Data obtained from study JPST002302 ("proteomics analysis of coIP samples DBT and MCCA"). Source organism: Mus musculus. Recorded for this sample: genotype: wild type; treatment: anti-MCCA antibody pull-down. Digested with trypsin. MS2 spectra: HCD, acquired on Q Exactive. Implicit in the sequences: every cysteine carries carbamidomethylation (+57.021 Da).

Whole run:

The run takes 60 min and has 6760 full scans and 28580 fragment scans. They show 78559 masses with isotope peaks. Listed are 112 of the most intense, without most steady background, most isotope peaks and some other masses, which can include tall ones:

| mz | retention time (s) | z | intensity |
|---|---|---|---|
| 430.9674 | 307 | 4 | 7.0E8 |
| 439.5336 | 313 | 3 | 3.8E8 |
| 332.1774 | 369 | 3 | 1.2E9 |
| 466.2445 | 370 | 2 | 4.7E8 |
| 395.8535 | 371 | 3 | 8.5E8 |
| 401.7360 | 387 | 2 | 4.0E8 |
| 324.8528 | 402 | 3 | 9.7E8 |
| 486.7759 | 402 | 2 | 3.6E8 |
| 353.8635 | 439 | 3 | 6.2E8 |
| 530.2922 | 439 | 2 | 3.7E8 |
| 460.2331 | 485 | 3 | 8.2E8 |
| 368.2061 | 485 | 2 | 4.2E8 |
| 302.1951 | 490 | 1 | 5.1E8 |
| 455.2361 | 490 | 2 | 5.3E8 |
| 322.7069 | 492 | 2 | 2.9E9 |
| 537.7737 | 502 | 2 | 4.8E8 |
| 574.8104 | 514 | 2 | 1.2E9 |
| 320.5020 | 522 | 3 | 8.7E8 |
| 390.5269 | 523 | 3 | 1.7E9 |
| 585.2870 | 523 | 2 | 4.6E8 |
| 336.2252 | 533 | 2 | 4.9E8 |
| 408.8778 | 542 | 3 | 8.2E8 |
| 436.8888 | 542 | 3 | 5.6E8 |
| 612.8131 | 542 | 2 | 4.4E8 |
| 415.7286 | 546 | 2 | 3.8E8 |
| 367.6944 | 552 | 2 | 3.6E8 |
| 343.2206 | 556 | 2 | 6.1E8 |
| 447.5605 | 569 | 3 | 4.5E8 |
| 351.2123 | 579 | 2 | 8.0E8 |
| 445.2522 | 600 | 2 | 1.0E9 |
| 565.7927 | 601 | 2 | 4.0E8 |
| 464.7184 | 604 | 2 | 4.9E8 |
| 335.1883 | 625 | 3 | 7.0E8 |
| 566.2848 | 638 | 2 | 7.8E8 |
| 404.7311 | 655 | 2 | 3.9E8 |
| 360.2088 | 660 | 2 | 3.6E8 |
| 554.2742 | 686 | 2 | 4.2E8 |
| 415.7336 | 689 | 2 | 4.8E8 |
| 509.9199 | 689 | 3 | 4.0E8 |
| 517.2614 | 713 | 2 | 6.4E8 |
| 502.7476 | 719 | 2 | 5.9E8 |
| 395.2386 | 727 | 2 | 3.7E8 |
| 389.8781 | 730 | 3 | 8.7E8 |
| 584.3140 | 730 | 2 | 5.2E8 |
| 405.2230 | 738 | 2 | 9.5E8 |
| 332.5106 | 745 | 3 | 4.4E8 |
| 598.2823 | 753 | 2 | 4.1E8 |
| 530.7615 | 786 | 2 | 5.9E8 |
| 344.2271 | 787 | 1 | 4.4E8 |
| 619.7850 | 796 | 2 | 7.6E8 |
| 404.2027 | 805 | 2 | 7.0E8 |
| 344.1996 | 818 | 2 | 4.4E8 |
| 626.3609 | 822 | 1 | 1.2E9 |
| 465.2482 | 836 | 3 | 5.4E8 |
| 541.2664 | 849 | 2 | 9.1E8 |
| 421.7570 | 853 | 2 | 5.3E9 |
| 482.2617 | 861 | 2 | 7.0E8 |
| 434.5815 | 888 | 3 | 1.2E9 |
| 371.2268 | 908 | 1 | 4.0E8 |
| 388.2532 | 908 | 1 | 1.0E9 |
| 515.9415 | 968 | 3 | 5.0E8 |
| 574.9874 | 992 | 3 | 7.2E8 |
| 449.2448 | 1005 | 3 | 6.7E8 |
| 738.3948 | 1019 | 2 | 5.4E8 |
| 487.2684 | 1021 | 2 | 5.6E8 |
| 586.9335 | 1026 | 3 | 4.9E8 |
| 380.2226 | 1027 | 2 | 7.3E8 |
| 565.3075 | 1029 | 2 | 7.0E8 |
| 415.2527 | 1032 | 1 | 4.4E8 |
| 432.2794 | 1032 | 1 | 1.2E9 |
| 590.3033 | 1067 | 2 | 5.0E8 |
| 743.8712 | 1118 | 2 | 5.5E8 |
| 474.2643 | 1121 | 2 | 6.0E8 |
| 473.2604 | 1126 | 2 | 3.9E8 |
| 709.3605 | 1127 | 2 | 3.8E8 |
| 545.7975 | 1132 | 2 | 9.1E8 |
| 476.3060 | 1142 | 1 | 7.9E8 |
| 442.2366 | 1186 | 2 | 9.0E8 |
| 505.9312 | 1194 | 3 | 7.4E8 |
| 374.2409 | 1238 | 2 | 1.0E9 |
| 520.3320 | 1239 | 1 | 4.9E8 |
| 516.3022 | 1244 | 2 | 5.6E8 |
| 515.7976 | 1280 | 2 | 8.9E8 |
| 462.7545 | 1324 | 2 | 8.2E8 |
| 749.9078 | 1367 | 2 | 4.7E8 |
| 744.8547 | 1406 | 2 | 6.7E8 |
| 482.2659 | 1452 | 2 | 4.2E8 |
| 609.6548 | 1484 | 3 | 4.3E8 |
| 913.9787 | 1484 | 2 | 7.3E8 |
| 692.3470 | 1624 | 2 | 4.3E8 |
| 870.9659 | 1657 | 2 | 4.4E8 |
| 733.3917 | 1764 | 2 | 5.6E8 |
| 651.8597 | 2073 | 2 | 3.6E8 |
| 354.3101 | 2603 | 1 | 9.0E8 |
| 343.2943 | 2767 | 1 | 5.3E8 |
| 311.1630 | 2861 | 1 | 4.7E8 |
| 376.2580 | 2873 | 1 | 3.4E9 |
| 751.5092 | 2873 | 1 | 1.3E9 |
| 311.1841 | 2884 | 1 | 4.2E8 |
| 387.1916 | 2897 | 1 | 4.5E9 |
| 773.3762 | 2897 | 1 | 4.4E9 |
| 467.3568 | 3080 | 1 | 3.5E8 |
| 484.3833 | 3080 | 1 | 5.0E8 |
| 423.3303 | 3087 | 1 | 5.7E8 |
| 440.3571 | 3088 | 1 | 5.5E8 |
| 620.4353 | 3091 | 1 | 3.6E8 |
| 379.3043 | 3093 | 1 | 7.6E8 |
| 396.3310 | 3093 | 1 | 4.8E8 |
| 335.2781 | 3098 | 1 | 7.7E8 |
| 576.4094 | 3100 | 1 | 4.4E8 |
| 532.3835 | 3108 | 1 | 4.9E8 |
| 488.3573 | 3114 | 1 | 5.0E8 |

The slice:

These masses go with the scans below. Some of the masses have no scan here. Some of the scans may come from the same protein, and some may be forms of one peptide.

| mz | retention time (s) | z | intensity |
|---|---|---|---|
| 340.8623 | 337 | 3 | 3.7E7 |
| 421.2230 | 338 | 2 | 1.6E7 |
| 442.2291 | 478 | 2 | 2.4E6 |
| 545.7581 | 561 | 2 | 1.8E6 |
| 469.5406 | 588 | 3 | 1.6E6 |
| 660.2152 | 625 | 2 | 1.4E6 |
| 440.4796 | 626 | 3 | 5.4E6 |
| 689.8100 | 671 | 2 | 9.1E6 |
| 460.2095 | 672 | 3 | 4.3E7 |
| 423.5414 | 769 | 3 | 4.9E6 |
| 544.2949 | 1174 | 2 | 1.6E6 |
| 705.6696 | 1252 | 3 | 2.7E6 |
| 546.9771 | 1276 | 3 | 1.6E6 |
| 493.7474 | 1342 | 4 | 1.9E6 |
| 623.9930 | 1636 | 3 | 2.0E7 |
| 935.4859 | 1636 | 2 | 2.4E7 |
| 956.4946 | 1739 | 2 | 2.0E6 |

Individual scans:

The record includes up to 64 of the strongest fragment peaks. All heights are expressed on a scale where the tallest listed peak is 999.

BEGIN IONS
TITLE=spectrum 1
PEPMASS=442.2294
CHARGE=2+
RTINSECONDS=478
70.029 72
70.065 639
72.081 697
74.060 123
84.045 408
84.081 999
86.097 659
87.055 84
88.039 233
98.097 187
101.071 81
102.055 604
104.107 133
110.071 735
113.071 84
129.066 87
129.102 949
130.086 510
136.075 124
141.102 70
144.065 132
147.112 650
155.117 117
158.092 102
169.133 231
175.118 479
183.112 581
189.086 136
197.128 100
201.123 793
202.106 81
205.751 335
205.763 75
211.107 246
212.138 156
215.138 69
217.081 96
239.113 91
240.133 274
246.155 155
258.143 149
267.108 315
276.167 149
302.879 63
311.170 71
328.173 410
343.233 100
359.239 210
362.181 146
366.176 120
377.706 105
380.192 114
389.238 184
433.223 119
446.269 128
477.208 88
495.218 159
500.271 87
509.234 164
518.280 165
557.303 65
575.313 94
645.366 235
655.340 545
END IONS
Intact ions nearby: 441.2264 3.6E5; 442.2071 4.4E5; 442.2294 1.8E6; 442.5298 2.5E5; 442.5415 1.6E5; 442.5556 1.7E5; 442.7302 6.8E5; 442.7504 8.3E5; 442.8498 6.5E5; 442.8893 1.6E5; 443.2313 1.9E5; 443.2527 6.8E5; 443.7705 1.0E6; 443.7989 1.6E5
What each peak is: y1 +K (147.112), y3 +LE (389.238), y4 +E (518.280), y5 +H (655.340), y5++ (328.173), y6++ +V (377.706), b3 +(ac)-SVH (366.176), b4 +E (495.218), y1-H2O (129.102), y1-NH3 (130.086), y2-H2O (258.143), y4-H2O (500.271), b2-H2O (211.107), b4-H2O (477.208), a1 (102.055), a2 (201.123), p-H2O++ (433.223), internal HE-CO (239.113), internal HE (267.108), internal HEL-H2O (362.181), internal HEL (380.192), internal HELE (509.234), imm V (72.081), imm E-H2O (84.045), imm K-NH3 (84.081), imm L/I (86.097), imm H (110.071)
Top candidate: (ac)-SVHELEK (prob. 0.85)

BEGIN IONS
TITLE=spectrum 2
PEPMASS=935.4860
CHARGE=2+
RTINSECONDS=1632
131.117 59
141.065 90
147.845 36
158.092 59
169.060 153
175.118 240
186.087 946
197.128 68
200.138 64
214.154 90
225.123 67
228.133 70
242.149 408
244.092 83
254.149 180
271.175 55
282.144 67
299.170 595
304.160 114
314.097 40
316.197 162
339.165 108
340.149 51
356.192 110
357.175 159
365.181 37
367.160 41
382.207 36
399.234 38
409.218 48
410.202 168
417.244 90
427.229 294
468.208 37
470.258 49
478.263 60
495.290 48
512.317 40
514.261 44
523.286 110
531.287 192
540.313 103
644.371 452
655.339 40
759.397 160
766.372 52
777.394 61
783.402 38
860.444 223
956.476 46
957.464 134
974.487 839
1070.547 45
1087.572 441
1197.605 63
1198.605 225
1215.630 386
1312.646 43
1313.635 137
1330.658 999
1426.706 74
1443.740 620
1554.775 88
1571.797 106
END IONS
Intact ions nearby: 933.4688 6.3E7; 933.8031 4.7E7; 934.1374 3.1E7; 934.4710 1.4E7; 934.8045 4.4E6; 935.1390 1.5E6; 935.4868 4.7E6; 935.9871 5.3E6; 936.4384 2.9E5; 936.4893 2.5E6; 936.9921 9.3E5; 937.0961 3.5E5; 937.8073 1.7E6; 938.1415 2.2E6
What each peak is: y1 +R (175.118), y2 +E (304.160), y3 +L (417.244), y4 +N (531.287), y5 +L (644.371), y6 +D (759.397), y7 +T (860.444), y8 +N (974.487), y9 +I (1087.572), y10 +Q (1215.630), y11 +D (1330.658), y12 +I (1443.740), y13 +Q (1571.797), b2 +AN (186.087), b3 +L (299.170), b4 +Q (427.229), b5 +I (540.313), b6 +D (655.339), b7 +Q (783.402), y3-H2O (399.234), y4-NH3 (514.261), y8-H2O (956.476), y8-NH3 (957.464), y9-NH3 (1070.547), y10-NH3 (1198.605), y11-H2O (1312.646), y11-NH3 (1313.635), y12-NH3 (1426.706), y13-NH3 (1554.775), y13-H2O++ (777.394), b2-NH3 (169.060), b3-NH3 (282.144), b4-H2O (409.218), b4-NH3 (410.202), b5-NH3 (523.286), b7-NH3 (766.372), a2 (158.092), a3 (271.175), a5 (512.317), internal NL-CO (200.138), internal LQ-CO (214.154), internal NL (228.133), internal LQ (242.149), internal DQ (244.092), internal NLQ (356.192), internal QID (357.175), internal LQID (470.258)
Top candidate: ANLQIDQINTDLNLER (prob. 0.99)

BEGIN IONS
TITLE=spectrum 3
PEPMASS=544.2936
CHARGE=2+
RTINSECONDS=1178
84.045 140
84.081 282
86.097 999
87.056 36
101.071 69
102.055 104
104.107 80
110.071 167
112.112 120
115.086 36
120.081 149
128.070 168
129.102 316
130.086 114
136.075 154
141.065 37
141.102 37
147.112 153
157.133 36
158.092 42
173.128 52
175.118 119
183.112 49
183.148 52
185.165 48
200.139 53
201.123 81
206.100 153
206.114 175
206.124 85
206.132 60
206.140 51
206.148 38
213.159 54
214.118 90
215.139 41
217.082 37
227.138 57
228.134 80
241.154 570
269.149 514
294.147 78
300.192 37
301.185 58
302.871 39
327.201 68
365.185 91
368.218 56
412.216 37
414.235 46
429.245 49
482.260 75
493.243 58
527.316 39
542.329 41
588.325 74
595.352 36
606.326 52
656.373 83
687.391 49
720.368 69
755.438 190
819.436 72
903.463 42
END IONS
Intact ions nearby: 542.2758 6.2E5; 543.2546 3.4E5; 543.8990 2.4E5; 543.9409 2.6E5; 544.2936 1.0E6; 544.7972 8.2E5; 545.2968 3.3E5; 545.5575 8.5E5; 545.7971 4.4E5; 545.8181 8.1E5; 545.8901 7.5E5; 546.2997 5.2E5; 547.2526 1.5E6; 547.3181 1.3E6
What each peak is: y1 +K (147.112), y2 +M(ox) (294.147), y3 +A (365.185), y4 +Q (493.243), y5 +L (606.326), y6 +N (720.368), y7 +V (819.436), b2 +(+26)-LE (269.149), b3 +V (368.218), b4 +N (482.260), y1-H2O (129.102), y1-NH3 (130.086), y3-CH4SO (301.185), y4-CH4SO (429.245), y5-CH4SO (542.329), y6-CH4SO (656.373), y7-CH4SO (755.438), a1 (112.112), a2 (241.154), internal NL-CO (200.139), internal VN (214.118), internal NL (228.134), internal VNL (327.201), imm E-H2O (84.045), imm K-NH3 (84.081), imm L/I (86.097), imm N (87.056), imm Q (101.071), imm E (102.055)
Top candidate: (+26)-LEVNLQAM(ox)K (prob. 0.85)

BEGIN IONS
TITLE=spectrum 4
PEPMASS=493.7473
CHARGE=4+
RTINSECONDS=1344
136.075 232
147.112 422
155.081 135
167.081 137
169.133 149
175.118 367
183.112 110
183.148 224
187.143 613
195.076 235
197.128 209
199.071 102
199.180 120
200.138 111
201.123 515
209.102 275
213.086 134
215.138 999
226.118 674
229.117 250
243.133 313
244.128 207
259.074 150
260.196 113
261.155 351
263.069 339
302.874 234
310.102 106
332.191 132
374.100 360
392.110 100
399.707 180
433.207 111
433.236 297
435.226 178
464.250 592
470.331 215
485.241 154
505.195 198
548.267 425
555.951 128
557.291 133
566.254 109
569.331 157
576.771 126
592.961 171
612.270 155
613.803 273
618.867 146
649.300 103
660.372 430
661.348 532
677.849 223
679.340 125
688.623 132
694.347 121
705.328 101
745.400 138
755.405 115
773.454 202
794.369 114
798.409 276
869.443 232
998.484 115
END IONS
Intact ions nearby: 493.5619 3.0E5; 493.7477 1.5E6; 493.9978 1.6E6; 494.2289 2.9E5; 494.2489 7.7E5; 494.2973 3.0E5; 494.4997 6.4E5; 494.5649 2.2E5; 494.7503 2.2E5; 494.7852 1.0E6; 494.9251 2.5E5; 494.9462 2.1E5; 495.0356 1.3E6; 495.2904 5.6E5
What each peak is: y1 +K (147.112), y2 +N (261.155), y3 +A (332.191), y4 +T (433.236), y5 +D (548.267), y6 +I (661.348), y7 +H (798.409), y7++ (399.707), y8 +A (869.443), y8++ (435.226), y9 +E (998.484), y11++ +DL (613.803), y12++ +K (677.849), b2 +LE (243.133), b4 +M(ox)D (505.195), y2-NH3 (244.128), a2 (215.138), internal EM(ox)D-H2O (374.100), internal EM(ox)D (392.110)
Top candidate: LEM(ox)DLKDLEAHIDTANK (prob. 0.99)

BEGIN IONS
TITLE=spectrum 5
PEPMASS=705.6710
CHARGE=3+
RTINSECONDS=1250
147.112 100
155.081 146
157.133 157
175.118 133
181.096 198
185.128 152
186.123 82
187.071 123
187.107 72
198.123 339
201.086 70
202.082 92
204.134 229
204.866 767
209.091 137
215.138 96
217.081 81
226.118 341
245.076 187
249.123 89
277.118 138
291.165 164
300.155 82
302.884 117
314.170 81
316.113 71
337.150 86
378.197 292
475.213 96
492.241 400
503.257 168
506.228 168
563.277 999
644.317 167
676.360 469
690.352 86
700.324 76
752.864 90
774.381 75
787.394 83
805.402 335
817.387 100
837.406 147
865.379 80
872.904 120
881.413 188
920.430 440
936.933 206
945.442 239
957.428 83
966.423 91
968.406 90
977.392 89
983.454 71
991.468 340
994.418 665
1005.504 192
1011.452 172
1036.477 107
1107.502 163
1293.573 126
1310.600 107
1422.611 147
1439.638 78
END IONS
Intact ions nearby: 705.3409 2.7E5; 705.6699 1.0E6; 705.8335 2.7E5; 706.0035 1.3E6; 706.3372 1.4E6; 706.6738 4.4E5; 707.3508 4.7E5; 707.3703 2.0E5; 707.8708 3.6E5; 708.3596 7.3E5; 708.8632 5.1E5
What each peak is: y1 +K (147.112), y2 +G (204.134), y3 +S (291.165), y4 +S (378.197), y5 +N (492.241), y6 +A (563.277), y7 +I (676.360), y8 +E (805.402), y9 +D (920.430), y10 +A (991.468), y14++ (752.864), y15++ +E (817.387), y16++ +Q (881.413), y17++ +Q (945.442), b1 +(+26)-Q (155.081), b2 +A (226.118), b8 (1011.452), b8++ (506.228), b11 +LAD (1310.600), b12 +E (1439.638), y2-H2O (186.123), y2-NH3 (187.107), y5-NH3 (475.213), y8-H2O (787.394), y16-NH3++ (872.904), y17-NH3++ (936.933), b2-NH3 (209.091), b3-NH3 (337.150), b7-NH3 (865.379), b8-NH3 (994.418), b9-NH3 (1107.502), b11-NH3 (1293.573), b12-NH3 (1422.611), a2 (198.123), a8 (983.454), internal LA-CO (157.133), internal LA (185.128), internal AD (187.071), internal NS (202.082), internal DE-CO (217.081), internal DE (245.076), internal LAD (300.155), internal ELA (314.170), internal ADE (316.113)
Top candidate: (+26)-QAQQERDELADEIANSSGK (prob. 0.50)

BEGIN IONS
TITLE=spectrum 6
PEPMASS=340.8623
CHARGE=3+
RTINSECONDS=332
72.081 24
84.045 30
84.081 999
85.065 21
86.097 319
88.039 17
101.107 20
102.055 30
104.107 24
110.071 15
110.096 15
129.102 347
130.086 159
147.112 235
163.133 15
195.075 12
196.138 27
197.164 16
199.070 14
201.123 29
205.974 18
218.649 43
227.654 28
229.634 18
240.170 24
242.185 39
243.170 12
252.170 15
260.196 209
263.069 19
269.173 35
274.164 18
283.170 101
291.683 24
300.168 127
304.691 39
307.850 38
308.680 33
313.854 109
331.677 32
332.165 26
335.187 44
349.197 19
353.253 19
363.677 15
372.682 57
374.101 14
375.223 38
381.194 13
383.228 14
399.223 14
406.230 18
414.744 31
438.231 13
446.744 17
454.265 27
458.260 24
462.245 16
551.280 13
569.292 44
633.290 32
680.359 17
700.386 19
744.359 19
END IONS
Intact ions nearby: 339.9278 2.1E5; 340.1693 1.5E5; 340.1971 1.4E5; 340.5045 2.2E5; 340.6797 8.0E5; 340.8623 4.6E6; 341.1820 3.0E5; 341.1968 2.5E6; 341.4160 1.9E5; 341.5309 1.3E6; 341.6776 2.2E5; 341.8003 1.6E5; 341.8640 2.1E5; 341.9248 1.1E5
What each peak is: y1 +K (147.112), y2 +L (260.196), y3 +D (375.223), y7++ (446.744), b2++ +KK (129.102), b6++ (381.194), y1-NH3 (130.086), y2-H2O (242.185), y2-NH3 (243.170), y4-CH4SO (458.260), y5-H2O (633.290), y6-CH4SO (700.386), y7-CH4SO++ (414.744), y7-NH3++ (438.231), b2-NH3 (240.170), b3-NH3 (353.253), b6-NH3 (744.359), b6-NH3++ (372.682), a1 (101.107), p-NH3+++ (335.187), internal M(ox)D (263.069), imm E-H2O (84.045), imm K-NH3 (84.081), imm L/I (86.097), imm D (88.039), imm E (102.055)
Top candidate: KKLEM(ox)DLK (prob. 0.70); else KKM(ox)EIDLK (prob. 0.25)
More than one peptide fits the precursor and some of the fragments.

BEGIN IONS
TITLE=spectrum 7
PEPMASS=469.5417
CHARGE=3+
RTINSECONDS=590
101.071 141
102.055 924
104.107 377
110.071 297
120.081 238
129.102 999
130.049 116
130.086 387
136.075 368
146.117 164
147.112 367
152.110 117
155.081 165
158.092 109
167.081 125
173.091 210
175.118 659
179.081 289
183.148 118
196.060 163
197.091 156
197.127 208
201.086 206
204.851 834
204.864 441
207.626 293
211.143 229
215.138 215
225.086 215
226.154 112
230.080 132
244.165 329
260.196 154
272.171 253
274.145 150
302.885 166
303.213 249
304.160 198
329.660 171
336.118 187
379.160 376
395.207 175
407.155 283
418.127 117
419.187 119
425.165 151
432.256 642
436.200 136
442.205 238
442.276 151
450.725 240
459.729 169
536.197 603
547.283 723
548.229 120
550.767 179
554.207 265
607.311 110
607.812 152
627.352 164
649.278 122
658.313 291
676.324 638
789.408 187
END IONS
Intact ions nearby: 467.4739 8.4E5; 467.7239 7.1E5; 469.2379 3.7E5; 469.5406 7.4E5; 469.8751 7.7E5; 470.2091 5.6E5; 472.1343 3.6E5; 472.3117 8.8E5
What each peak is: y1 +K (147.112), y2 +R (303.213), y2++ (152.110), y3 +E (432.256), y4 +D (547.283), y4++ (274.145), y5 +E (676.324), y6 +L (789.408), y6++ (395.207), y7++ +E (459.729), b3 +(fo)-EME (418.127), y1-H2O (129.102), y1-NH3 (130.086), y3-H2O++ (207.626), y5-H2O (658.313), y5-H2O++ (329.660), y7-H2O++ (450.725), y9-H2O++ (550.767), a1 (130.049), imm E (102.055)
Top candidate: (fo)-EMEAELEDERK (prob. 0.90)

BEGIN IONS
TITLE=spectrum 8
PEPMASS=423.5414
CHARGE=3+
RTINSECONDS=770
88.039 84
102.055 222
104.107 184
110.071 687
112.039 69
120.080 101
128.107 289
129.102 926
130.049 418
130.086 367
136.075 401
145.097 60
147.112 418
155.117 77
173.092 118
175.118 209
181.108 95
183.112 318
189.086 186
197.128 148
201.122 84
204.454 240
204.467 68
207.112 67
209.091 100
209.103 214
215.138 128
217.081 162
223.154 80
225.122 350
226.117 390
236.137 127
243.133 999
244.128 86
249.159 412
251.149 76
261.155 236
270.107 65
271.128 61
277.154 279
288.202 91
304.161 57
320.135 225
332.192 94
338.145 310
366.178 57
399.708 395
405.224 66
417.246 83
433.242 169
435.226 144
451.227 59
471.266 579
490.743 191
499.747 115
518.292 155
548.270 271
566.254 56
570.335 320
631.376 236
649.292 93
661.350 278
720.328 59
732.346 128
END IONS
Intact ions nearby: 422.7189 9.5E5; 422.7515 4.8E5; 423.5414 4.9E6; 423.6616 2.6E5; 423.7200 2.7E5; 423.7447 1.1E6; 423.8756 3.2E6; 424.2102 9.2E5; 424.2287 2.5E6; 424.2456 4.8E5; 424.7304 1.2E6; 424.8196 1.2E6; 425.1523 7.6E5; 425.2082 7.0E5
Relative to scan 4, the neutral mass is about 703.36 Da lighter. Shared peaks include that scan's y1, y2, y3, y4, y5, y6, y7++ and y8++.
What each peak is: y1 +K (147.112), y2 +N (261.155), y3 +A (332.192), y4 +T (433.242), y5 +D (548.270), y6 +I (661.350), y7++ +H (399.708), y8++ +A (435.226), y9++ +E (499.747), b2 +(ac)-DL (271.128), y1-H2O (129.102), y1-NH3 (130.086), y2-NH3 (244.128), y9-H2O++ (490.743), a1 (130.049), a2 (243.133), internal EAH-H2O (320.135), internal EAH (338.145), internal HID (366.178), internal LEAH (451.227), imm D (88.039), imm E (102.055), imm H (110.071)
Top candidate: (ac)-DLEAHIDTANK (prob. 0.80)

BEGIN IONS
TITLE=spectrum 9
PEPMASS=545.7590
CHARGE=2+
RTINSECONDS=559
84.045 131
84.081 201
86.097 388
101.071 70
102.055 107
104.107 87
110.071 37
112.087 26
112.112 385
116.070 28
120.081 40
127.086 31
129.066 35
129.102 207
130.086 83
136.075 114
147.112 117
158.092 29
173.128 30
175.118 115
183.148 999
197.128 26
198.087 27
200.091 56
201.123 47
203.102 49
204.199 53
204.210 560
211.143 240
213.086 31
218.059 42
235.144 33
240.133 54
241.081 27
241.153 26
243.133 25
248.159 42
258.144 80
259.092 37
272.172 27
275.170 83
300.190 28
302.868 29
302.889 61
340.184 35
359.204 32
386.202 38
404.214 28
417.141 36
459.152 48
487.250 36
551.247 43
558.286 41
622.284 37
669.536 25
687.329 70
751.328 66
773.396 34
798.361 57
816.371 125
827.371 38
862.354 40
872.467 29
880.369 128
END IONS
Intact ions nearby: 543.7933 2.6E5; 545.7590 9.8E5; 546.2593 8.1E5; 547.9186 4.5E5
What each peak is: y1 +K (147.112), y2 +Q (275.170), y3 +E (404.214), y4 +M(ox) (551.247), y5 +A (622.284), y6 +E (751.328), y7 +E (880.369), b2 +(+26)-AL (211.143), b3 +E (340.184), y1-H2O (129.102), y1-NH3 (130.086), y2-NH3 (258.144), y3-H2O (386.202), y4-CH4SO (487.250), y5-CH4SO (558.286), y6-CH4SO (687.329), y7-CH4SO (816.371), y7-H2O (862.354), a2 (183.148), internal EE-H2O (241.081), internal LE (243.133), internal EE (259.092), imm E-H2O (84.045), imm K-NH3 (84.081), imm L/I (86.097), imm Q (101.071), imm E (102.055)
Top candidate: (+26)-ALEEAM(ox)EQK (prob. 0.85)

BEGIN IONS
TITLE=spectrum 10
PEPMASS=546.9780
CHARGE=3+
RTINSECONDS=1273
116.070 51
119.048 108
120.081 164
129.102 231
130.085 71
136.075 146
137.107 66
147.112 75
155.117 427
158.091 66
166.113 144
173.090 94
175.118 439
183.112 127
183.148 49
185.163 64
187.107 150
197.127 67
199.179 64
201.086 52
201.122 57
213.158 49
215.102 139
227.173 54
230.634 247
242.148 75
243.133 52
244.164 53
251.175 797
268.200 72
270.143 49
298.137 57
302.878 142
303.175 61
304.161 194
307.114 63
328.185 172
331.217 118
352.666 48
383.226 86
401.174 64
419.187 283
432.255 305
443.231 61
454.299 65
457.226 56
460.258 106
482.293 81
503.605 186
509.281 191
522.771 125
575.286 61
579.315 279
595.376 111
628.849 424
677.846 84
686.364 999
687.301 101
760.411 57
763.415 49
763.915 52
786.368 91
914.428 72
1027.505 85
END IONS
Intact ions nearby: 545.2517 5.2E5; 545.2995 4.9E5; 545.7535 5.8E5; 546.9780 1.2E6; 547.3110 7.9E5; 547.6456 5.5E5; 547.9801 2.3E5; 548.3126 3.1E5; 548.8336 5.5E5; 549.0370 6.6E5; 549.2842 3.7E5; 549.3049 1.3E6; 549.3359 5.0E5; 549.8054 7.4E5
What each peak is: y1 +R (175.118), y2 +R (331.217), y2++ (166.113), y3 +E (460.258), y3++ (230.634), y4 +D (575.286), y5++ +E (352.666), y8++ +LQV (522.771), y9++ +L (579.315), y10++ +V (628.849), y11++ +D (686.364), b2 +(+26)-LK (268.200), b3 +D (383.226), b4 +V (482.293), b5 +L (595.376), y1-NH3 (158.091), y3-NH3 (443.231), y5-NH3 (687.301), y6-NH3 (786.368), y7-NH3 (914.428), y7-H2O++ (457.226), y8-NH3 (1027.505), y11-NH3++ (677.846), b2-NH3 (251.175), b3-H2O++ (183.112), a4 (454.299), internal VL-CO (185.163), internal DV-CO (187.107), internal LL-CO (199.179), internal VL (213.158), internal DV (215.102), internal LL (227.173), internal LQ (242.148), internal DVL (328.185), internal DER (401.174)
Top candidate: (+26)-LKDVLLQVEDERR (prob. 0.75)

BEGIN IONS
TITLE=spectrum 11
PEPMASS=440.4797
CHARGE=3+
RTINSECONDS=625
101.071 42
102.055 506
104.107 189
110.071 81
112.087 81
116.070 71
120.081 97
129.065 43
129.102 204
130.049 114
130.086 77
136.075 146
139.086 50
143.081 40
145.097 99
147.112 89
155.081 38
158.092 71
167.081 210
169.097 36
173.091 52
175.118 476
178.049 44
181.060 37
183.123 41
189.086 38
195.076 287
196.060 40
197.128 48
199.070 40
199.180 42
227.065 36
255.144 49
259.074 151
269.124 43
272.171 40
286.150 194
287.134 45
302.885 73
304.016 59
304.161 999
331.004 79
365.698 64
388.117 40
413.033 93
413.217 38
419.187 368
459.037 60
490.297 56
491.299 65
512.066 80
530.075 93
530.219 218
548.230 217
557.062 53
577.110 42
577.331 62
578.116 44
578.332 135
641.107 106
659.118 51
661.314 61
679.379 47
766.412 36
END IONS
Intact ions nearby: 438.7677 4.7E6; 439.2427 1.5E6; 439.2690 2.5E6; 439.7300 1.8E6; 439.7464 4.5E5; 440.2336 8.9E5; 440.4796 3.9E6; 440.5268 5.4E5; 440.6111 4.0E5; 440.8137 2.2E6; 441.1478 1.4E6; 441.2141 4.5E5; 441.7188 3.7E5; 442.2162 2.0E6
What each peak is: y1 +R (175.118), y2 +E (304.161), y3 +D (419.187), y4 +E (548.230), y5 +L (661.314), b3 +EM(ox)E(fe) (459.037), b4 +A (530.075), b5 +E (659.118), y1-NH3 (158.092), y2-H2O (286.150), y2-NH3 (287.134), y4-H2O (530.219), b2-H2O (259.074), b4-H2O (512.066), b5-H2O (641.107), a1 (102.055), imm R-NH3 (112.087)
Top candidate: EM(ox)EAELEDER + an iron(III) ion in place of three protons (+52.911 Da) (site open) (prob. 0.90)

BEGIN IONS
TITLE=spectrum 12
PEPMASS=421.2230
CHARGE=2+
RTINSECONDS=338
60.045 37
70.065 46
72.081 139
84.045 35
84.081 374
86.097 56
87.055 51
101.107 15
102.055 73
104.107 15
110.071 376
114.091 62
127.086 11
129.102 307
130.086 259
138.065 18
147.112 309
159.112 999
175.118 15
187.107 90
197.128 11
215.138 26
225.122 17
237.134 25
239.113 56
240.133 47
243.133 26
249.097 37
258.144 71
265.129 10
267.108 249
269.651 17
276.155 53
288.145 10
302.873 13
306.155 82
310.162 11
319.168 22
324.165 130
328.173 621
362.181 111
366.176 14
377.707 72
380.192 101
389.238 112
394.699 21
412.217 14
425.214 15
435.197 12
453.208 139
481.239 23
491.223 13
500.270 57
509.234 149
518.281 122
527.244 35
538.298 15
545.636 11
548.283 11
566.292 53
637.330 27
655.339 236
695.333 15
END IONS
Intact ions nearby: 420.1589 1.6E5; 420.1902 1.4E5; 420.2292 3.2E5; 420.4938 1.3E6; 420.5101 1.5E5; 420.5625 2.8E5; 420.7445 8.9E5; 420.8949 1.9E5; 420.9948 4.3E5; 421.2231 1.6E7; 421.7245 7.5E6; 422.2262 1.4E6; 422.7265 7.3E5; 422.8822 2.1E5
Against scan 1, the neutral mass is about 42.01 Da lighter. Shared peaks include scan 1's y1, y3, y4, y5, y5++ and y6++. Shifted by that mass: that scan's b3 to 324.165, b4 to 453.208.
What each peak is: y1 +K (147.112), y2 +E (276.155), y3 +L (389.238), y4 +E (518.281), y5 +H (655.339), y5++ (328.173), y6++ +V (377.707), b2 +SV (187.107), b3 +H (324.165), b4 +E (453.208), b5 +L (566.292), b6 +E (695.333), y1-H2O (129.102), y1-NH3 (130.086), y2-H2O (258.144), y4-H2O (500.270), y5-H2O (637.330), y5-H2O++ (319.168), b3-H2O (306.155), b4-H2O (435.197), b5-H2O (548.283), a1 (60.045), a2 (159.112), a4 (425.214), a5 (538.298), p-H2O++ (412.217), internal EL-CO (215.138), internal EL-H2O (225.122), internal VH (237.134), internal HE-CO (239.113), internal EL (243.133), internal HE-H2O (249.097), internal HE (267.108), internal HEL-H2O (362.181), internal VHE (366.176), internal HEL (380.192), internal HELE (509.234), imm V (72.081), imm E-H2O (84.045), imm K-NH3 (84.081), imm L/I (86.097), imm K (101.107), imm E (102.055), imm H (110.071)
Top candidate: SVHELEK (prob. 0.99)

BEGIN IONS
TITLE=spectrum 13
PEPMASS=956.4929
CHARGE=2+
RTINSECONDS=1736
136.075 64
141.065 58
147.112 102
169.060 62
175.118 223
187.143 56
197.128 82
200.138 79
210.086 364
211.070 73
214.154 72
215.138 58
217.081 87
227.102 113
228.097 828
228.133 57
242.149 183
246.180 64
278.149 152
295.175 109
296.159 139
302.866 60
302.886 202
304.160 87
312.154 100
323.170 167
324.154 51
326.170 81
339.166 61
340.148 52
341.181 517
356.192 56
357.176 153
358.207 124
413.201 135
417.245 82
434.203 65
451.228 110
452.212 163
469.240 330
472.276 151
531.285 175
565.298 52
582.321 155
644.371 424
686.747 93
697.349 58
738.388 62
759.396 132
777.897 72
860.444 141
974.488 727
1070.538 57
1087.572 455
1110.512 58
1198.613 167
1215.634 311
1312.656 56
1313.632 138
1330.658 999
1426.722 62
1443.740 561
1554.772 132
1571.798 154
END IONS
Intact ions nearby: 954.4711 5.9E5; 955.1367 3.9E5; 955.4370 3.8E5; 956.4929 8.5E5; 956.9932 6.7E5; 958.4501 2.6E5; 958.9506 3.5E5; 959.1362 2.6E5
What each peak is: y1 +R (175.118), y2 +E (304.160), y3 +L (417.245), y4 +N (531.285), y5 +L (644.371), y6 +D (759.396), y7 +T (860.444), y8 +N (974.488), y9 +I (1087.572), y10 +Q (1215.634), y11 +D (1330.658), y12 +I (1443.740), y13 +Q (1571.798), b2 +(ac)-AN (228.097), b3 +L (341.181), b4 +Q (469.240), b5 +I (582.321), b6 +D (697.349), y9-NH3 (1070.538), y10-NH3 (1198.613), y11-H2O (1312.656), y11-NH3 (1313.632), y12-NH3 (1426.722), y13-NH3 (1554.772), b2-H2O (210.086), b2-NH3 (211.070), b3-H2O (323.170), b3-NH3 (324.154), b4-H2O (451.228), b4-NH3 (452.212), b5-NH3 (565.298), internal NL-CO (200.138), internal LQ-CO (214.154), internal TD (217.081), internal NL (228.133), internal LQ (242.149), internal NLQ (356.192), internal QID (357.176)
Top candidate: (ac)-ANLQIDQINTDLNLER (prob. 0.30)

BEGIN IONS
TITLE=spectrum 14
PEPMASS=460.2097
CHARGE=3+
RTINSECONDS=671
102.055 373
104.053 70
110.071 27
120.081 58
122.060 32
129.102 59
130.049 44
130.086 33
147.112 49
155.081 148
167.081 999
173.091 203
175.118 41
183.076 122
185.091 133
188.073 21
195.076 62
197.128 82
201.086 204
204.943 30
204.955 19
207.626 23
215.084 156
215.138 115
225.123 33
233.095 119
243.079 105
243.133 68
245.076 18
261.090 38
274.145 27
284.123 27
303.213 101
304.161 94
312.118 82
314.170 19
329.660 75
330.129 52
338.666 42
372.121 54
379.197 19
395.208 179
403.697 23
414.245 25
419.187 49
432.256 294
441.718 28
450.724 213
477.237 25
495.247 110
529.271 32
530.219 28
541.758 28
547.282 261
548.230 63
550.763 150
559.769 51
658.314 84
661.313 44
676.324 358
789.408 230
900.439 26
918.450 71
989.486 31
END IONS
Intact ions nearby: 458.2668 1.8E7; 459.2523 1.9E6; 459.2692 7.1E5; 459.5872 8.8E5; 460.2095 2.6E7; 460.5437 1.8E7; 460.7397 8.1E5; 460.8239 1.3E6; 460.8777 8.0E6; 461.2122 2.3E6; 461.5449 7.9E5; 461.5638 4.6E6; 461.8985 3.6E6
Relative to scan 7, this peptide measures about 28.00 Da lighter. Recurring here: scan 7's y1, y2, y3, y4, y4++, y5, y6 and y6++.
What each peak is: y1 +K (147.112), y2 +R (303.213), y3 +E (432.256), y4 +D (547.282), y4++ (274.145), y5 +E (676.324), y5++ (338.666), y6 +L (789.408), y6++ (395.208), y7 +E (918.450), y8 +A (989.486), y8++ (495.247), y9++ +E (559.769), b2 +EM (261.090), y1-H2O (129.102), y1-NH3 (130.086), y3-H2O (414.245), y3-H2O++ (207.626), y4-H2O (529.271), y5-H2O (658.314), y5-H2O++ (329.660), y7-H2O (900.439), y7-H2O++ (450.724), y9-H2O++ (550.763), b2-H2O (243.079), b3-H2O (372.121), a1 (102.055), a2 (233.095), internal EA-CO (173.091), internal EA-H2O (183.076), internal EA (201.086), internal EL-CO (215.138), internal EL-H2O (225.123), internal EL (243.133), internal ED (245.076), internal EAE-H2O (312.118), internal AEL (314.170), internal EAE (330.129), internal EDER (530.219), imm M (104.053)
Top candidate: EMEAELEDERK (prob. 0.99)

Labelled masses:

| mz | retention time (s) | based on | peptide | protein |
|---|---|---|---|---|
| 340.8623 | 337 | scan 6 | KKLEM(ox)DLK (uncertain) | Myh9, if the peptide is right |
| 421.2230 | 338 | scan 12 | SVHELEK | Myh9 |
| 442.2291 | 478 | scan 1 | (ac)-SVHELEK | Myh9 |
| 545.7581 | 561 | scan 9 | (+26)-ALEEAM(ox)EQK | Myh9 |
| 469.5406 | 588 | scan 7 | (fo)-EMEAELEDERK | Myh9 |
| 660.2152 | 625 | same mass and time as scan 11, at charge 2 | EM(ox)EAELEDER with an iron(III) ion in place of three protons (+52.911 Da) (unlocalised) | Myh9 |
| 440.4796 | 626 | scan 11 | EM(ox)EAELEDER and an iron(III) ion in place of three protons (+52.911 Da), position not fixed by the fragments | Myh9 |
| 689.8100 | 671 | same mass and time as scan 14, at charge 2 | EMEAELEDERK | Myh9 |
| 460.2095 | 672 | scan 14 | EMEAELEDERK | Myh9 |
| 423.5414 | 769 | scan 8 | (ac)-DLEAHIDTANK (uncertain) | Myh9, if the peptide is right |
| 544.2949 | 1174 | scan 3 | (+26)-LEVNLQAM(ox)K | Myh9 |
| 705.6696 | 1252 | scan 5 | (+26)-QAQQERDELADEIANSSGK (only a guess) | Myh9, if the peptide is right |
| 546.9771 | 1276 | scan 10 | (+26)-LKDVLLQVEDERR (uncertain) | Myh9, if the peptide is right |
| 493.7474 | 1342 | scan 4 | LEM(ox)DLKDLEAHIDTANK | Myh9 |
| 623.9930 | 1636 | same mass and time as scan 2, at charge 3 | ANLQIDQINTDLNLER | Myh9 |
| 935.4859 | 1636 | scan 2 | ANLQIDQINTDLNLER | Myh9 |
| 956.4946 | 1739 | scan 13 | (ac)-ANLQIDQINTDLNLER (only a guess) | Myh9, if the peptide is right |

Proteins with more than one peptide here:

- Scans 1, 2, 3, 4, 7, 9, 11, 12 and 14: 7 peptides of Myosin-9 (Myh9, Q8VDD5). These scans cover residues 1484-1492, 1519-1525, 1558-1566, 1593-1603, 1615-1631 and 1755-1770 of its 1960 residues. Scans 5, 6, 8, 10 and 13 may belong here too.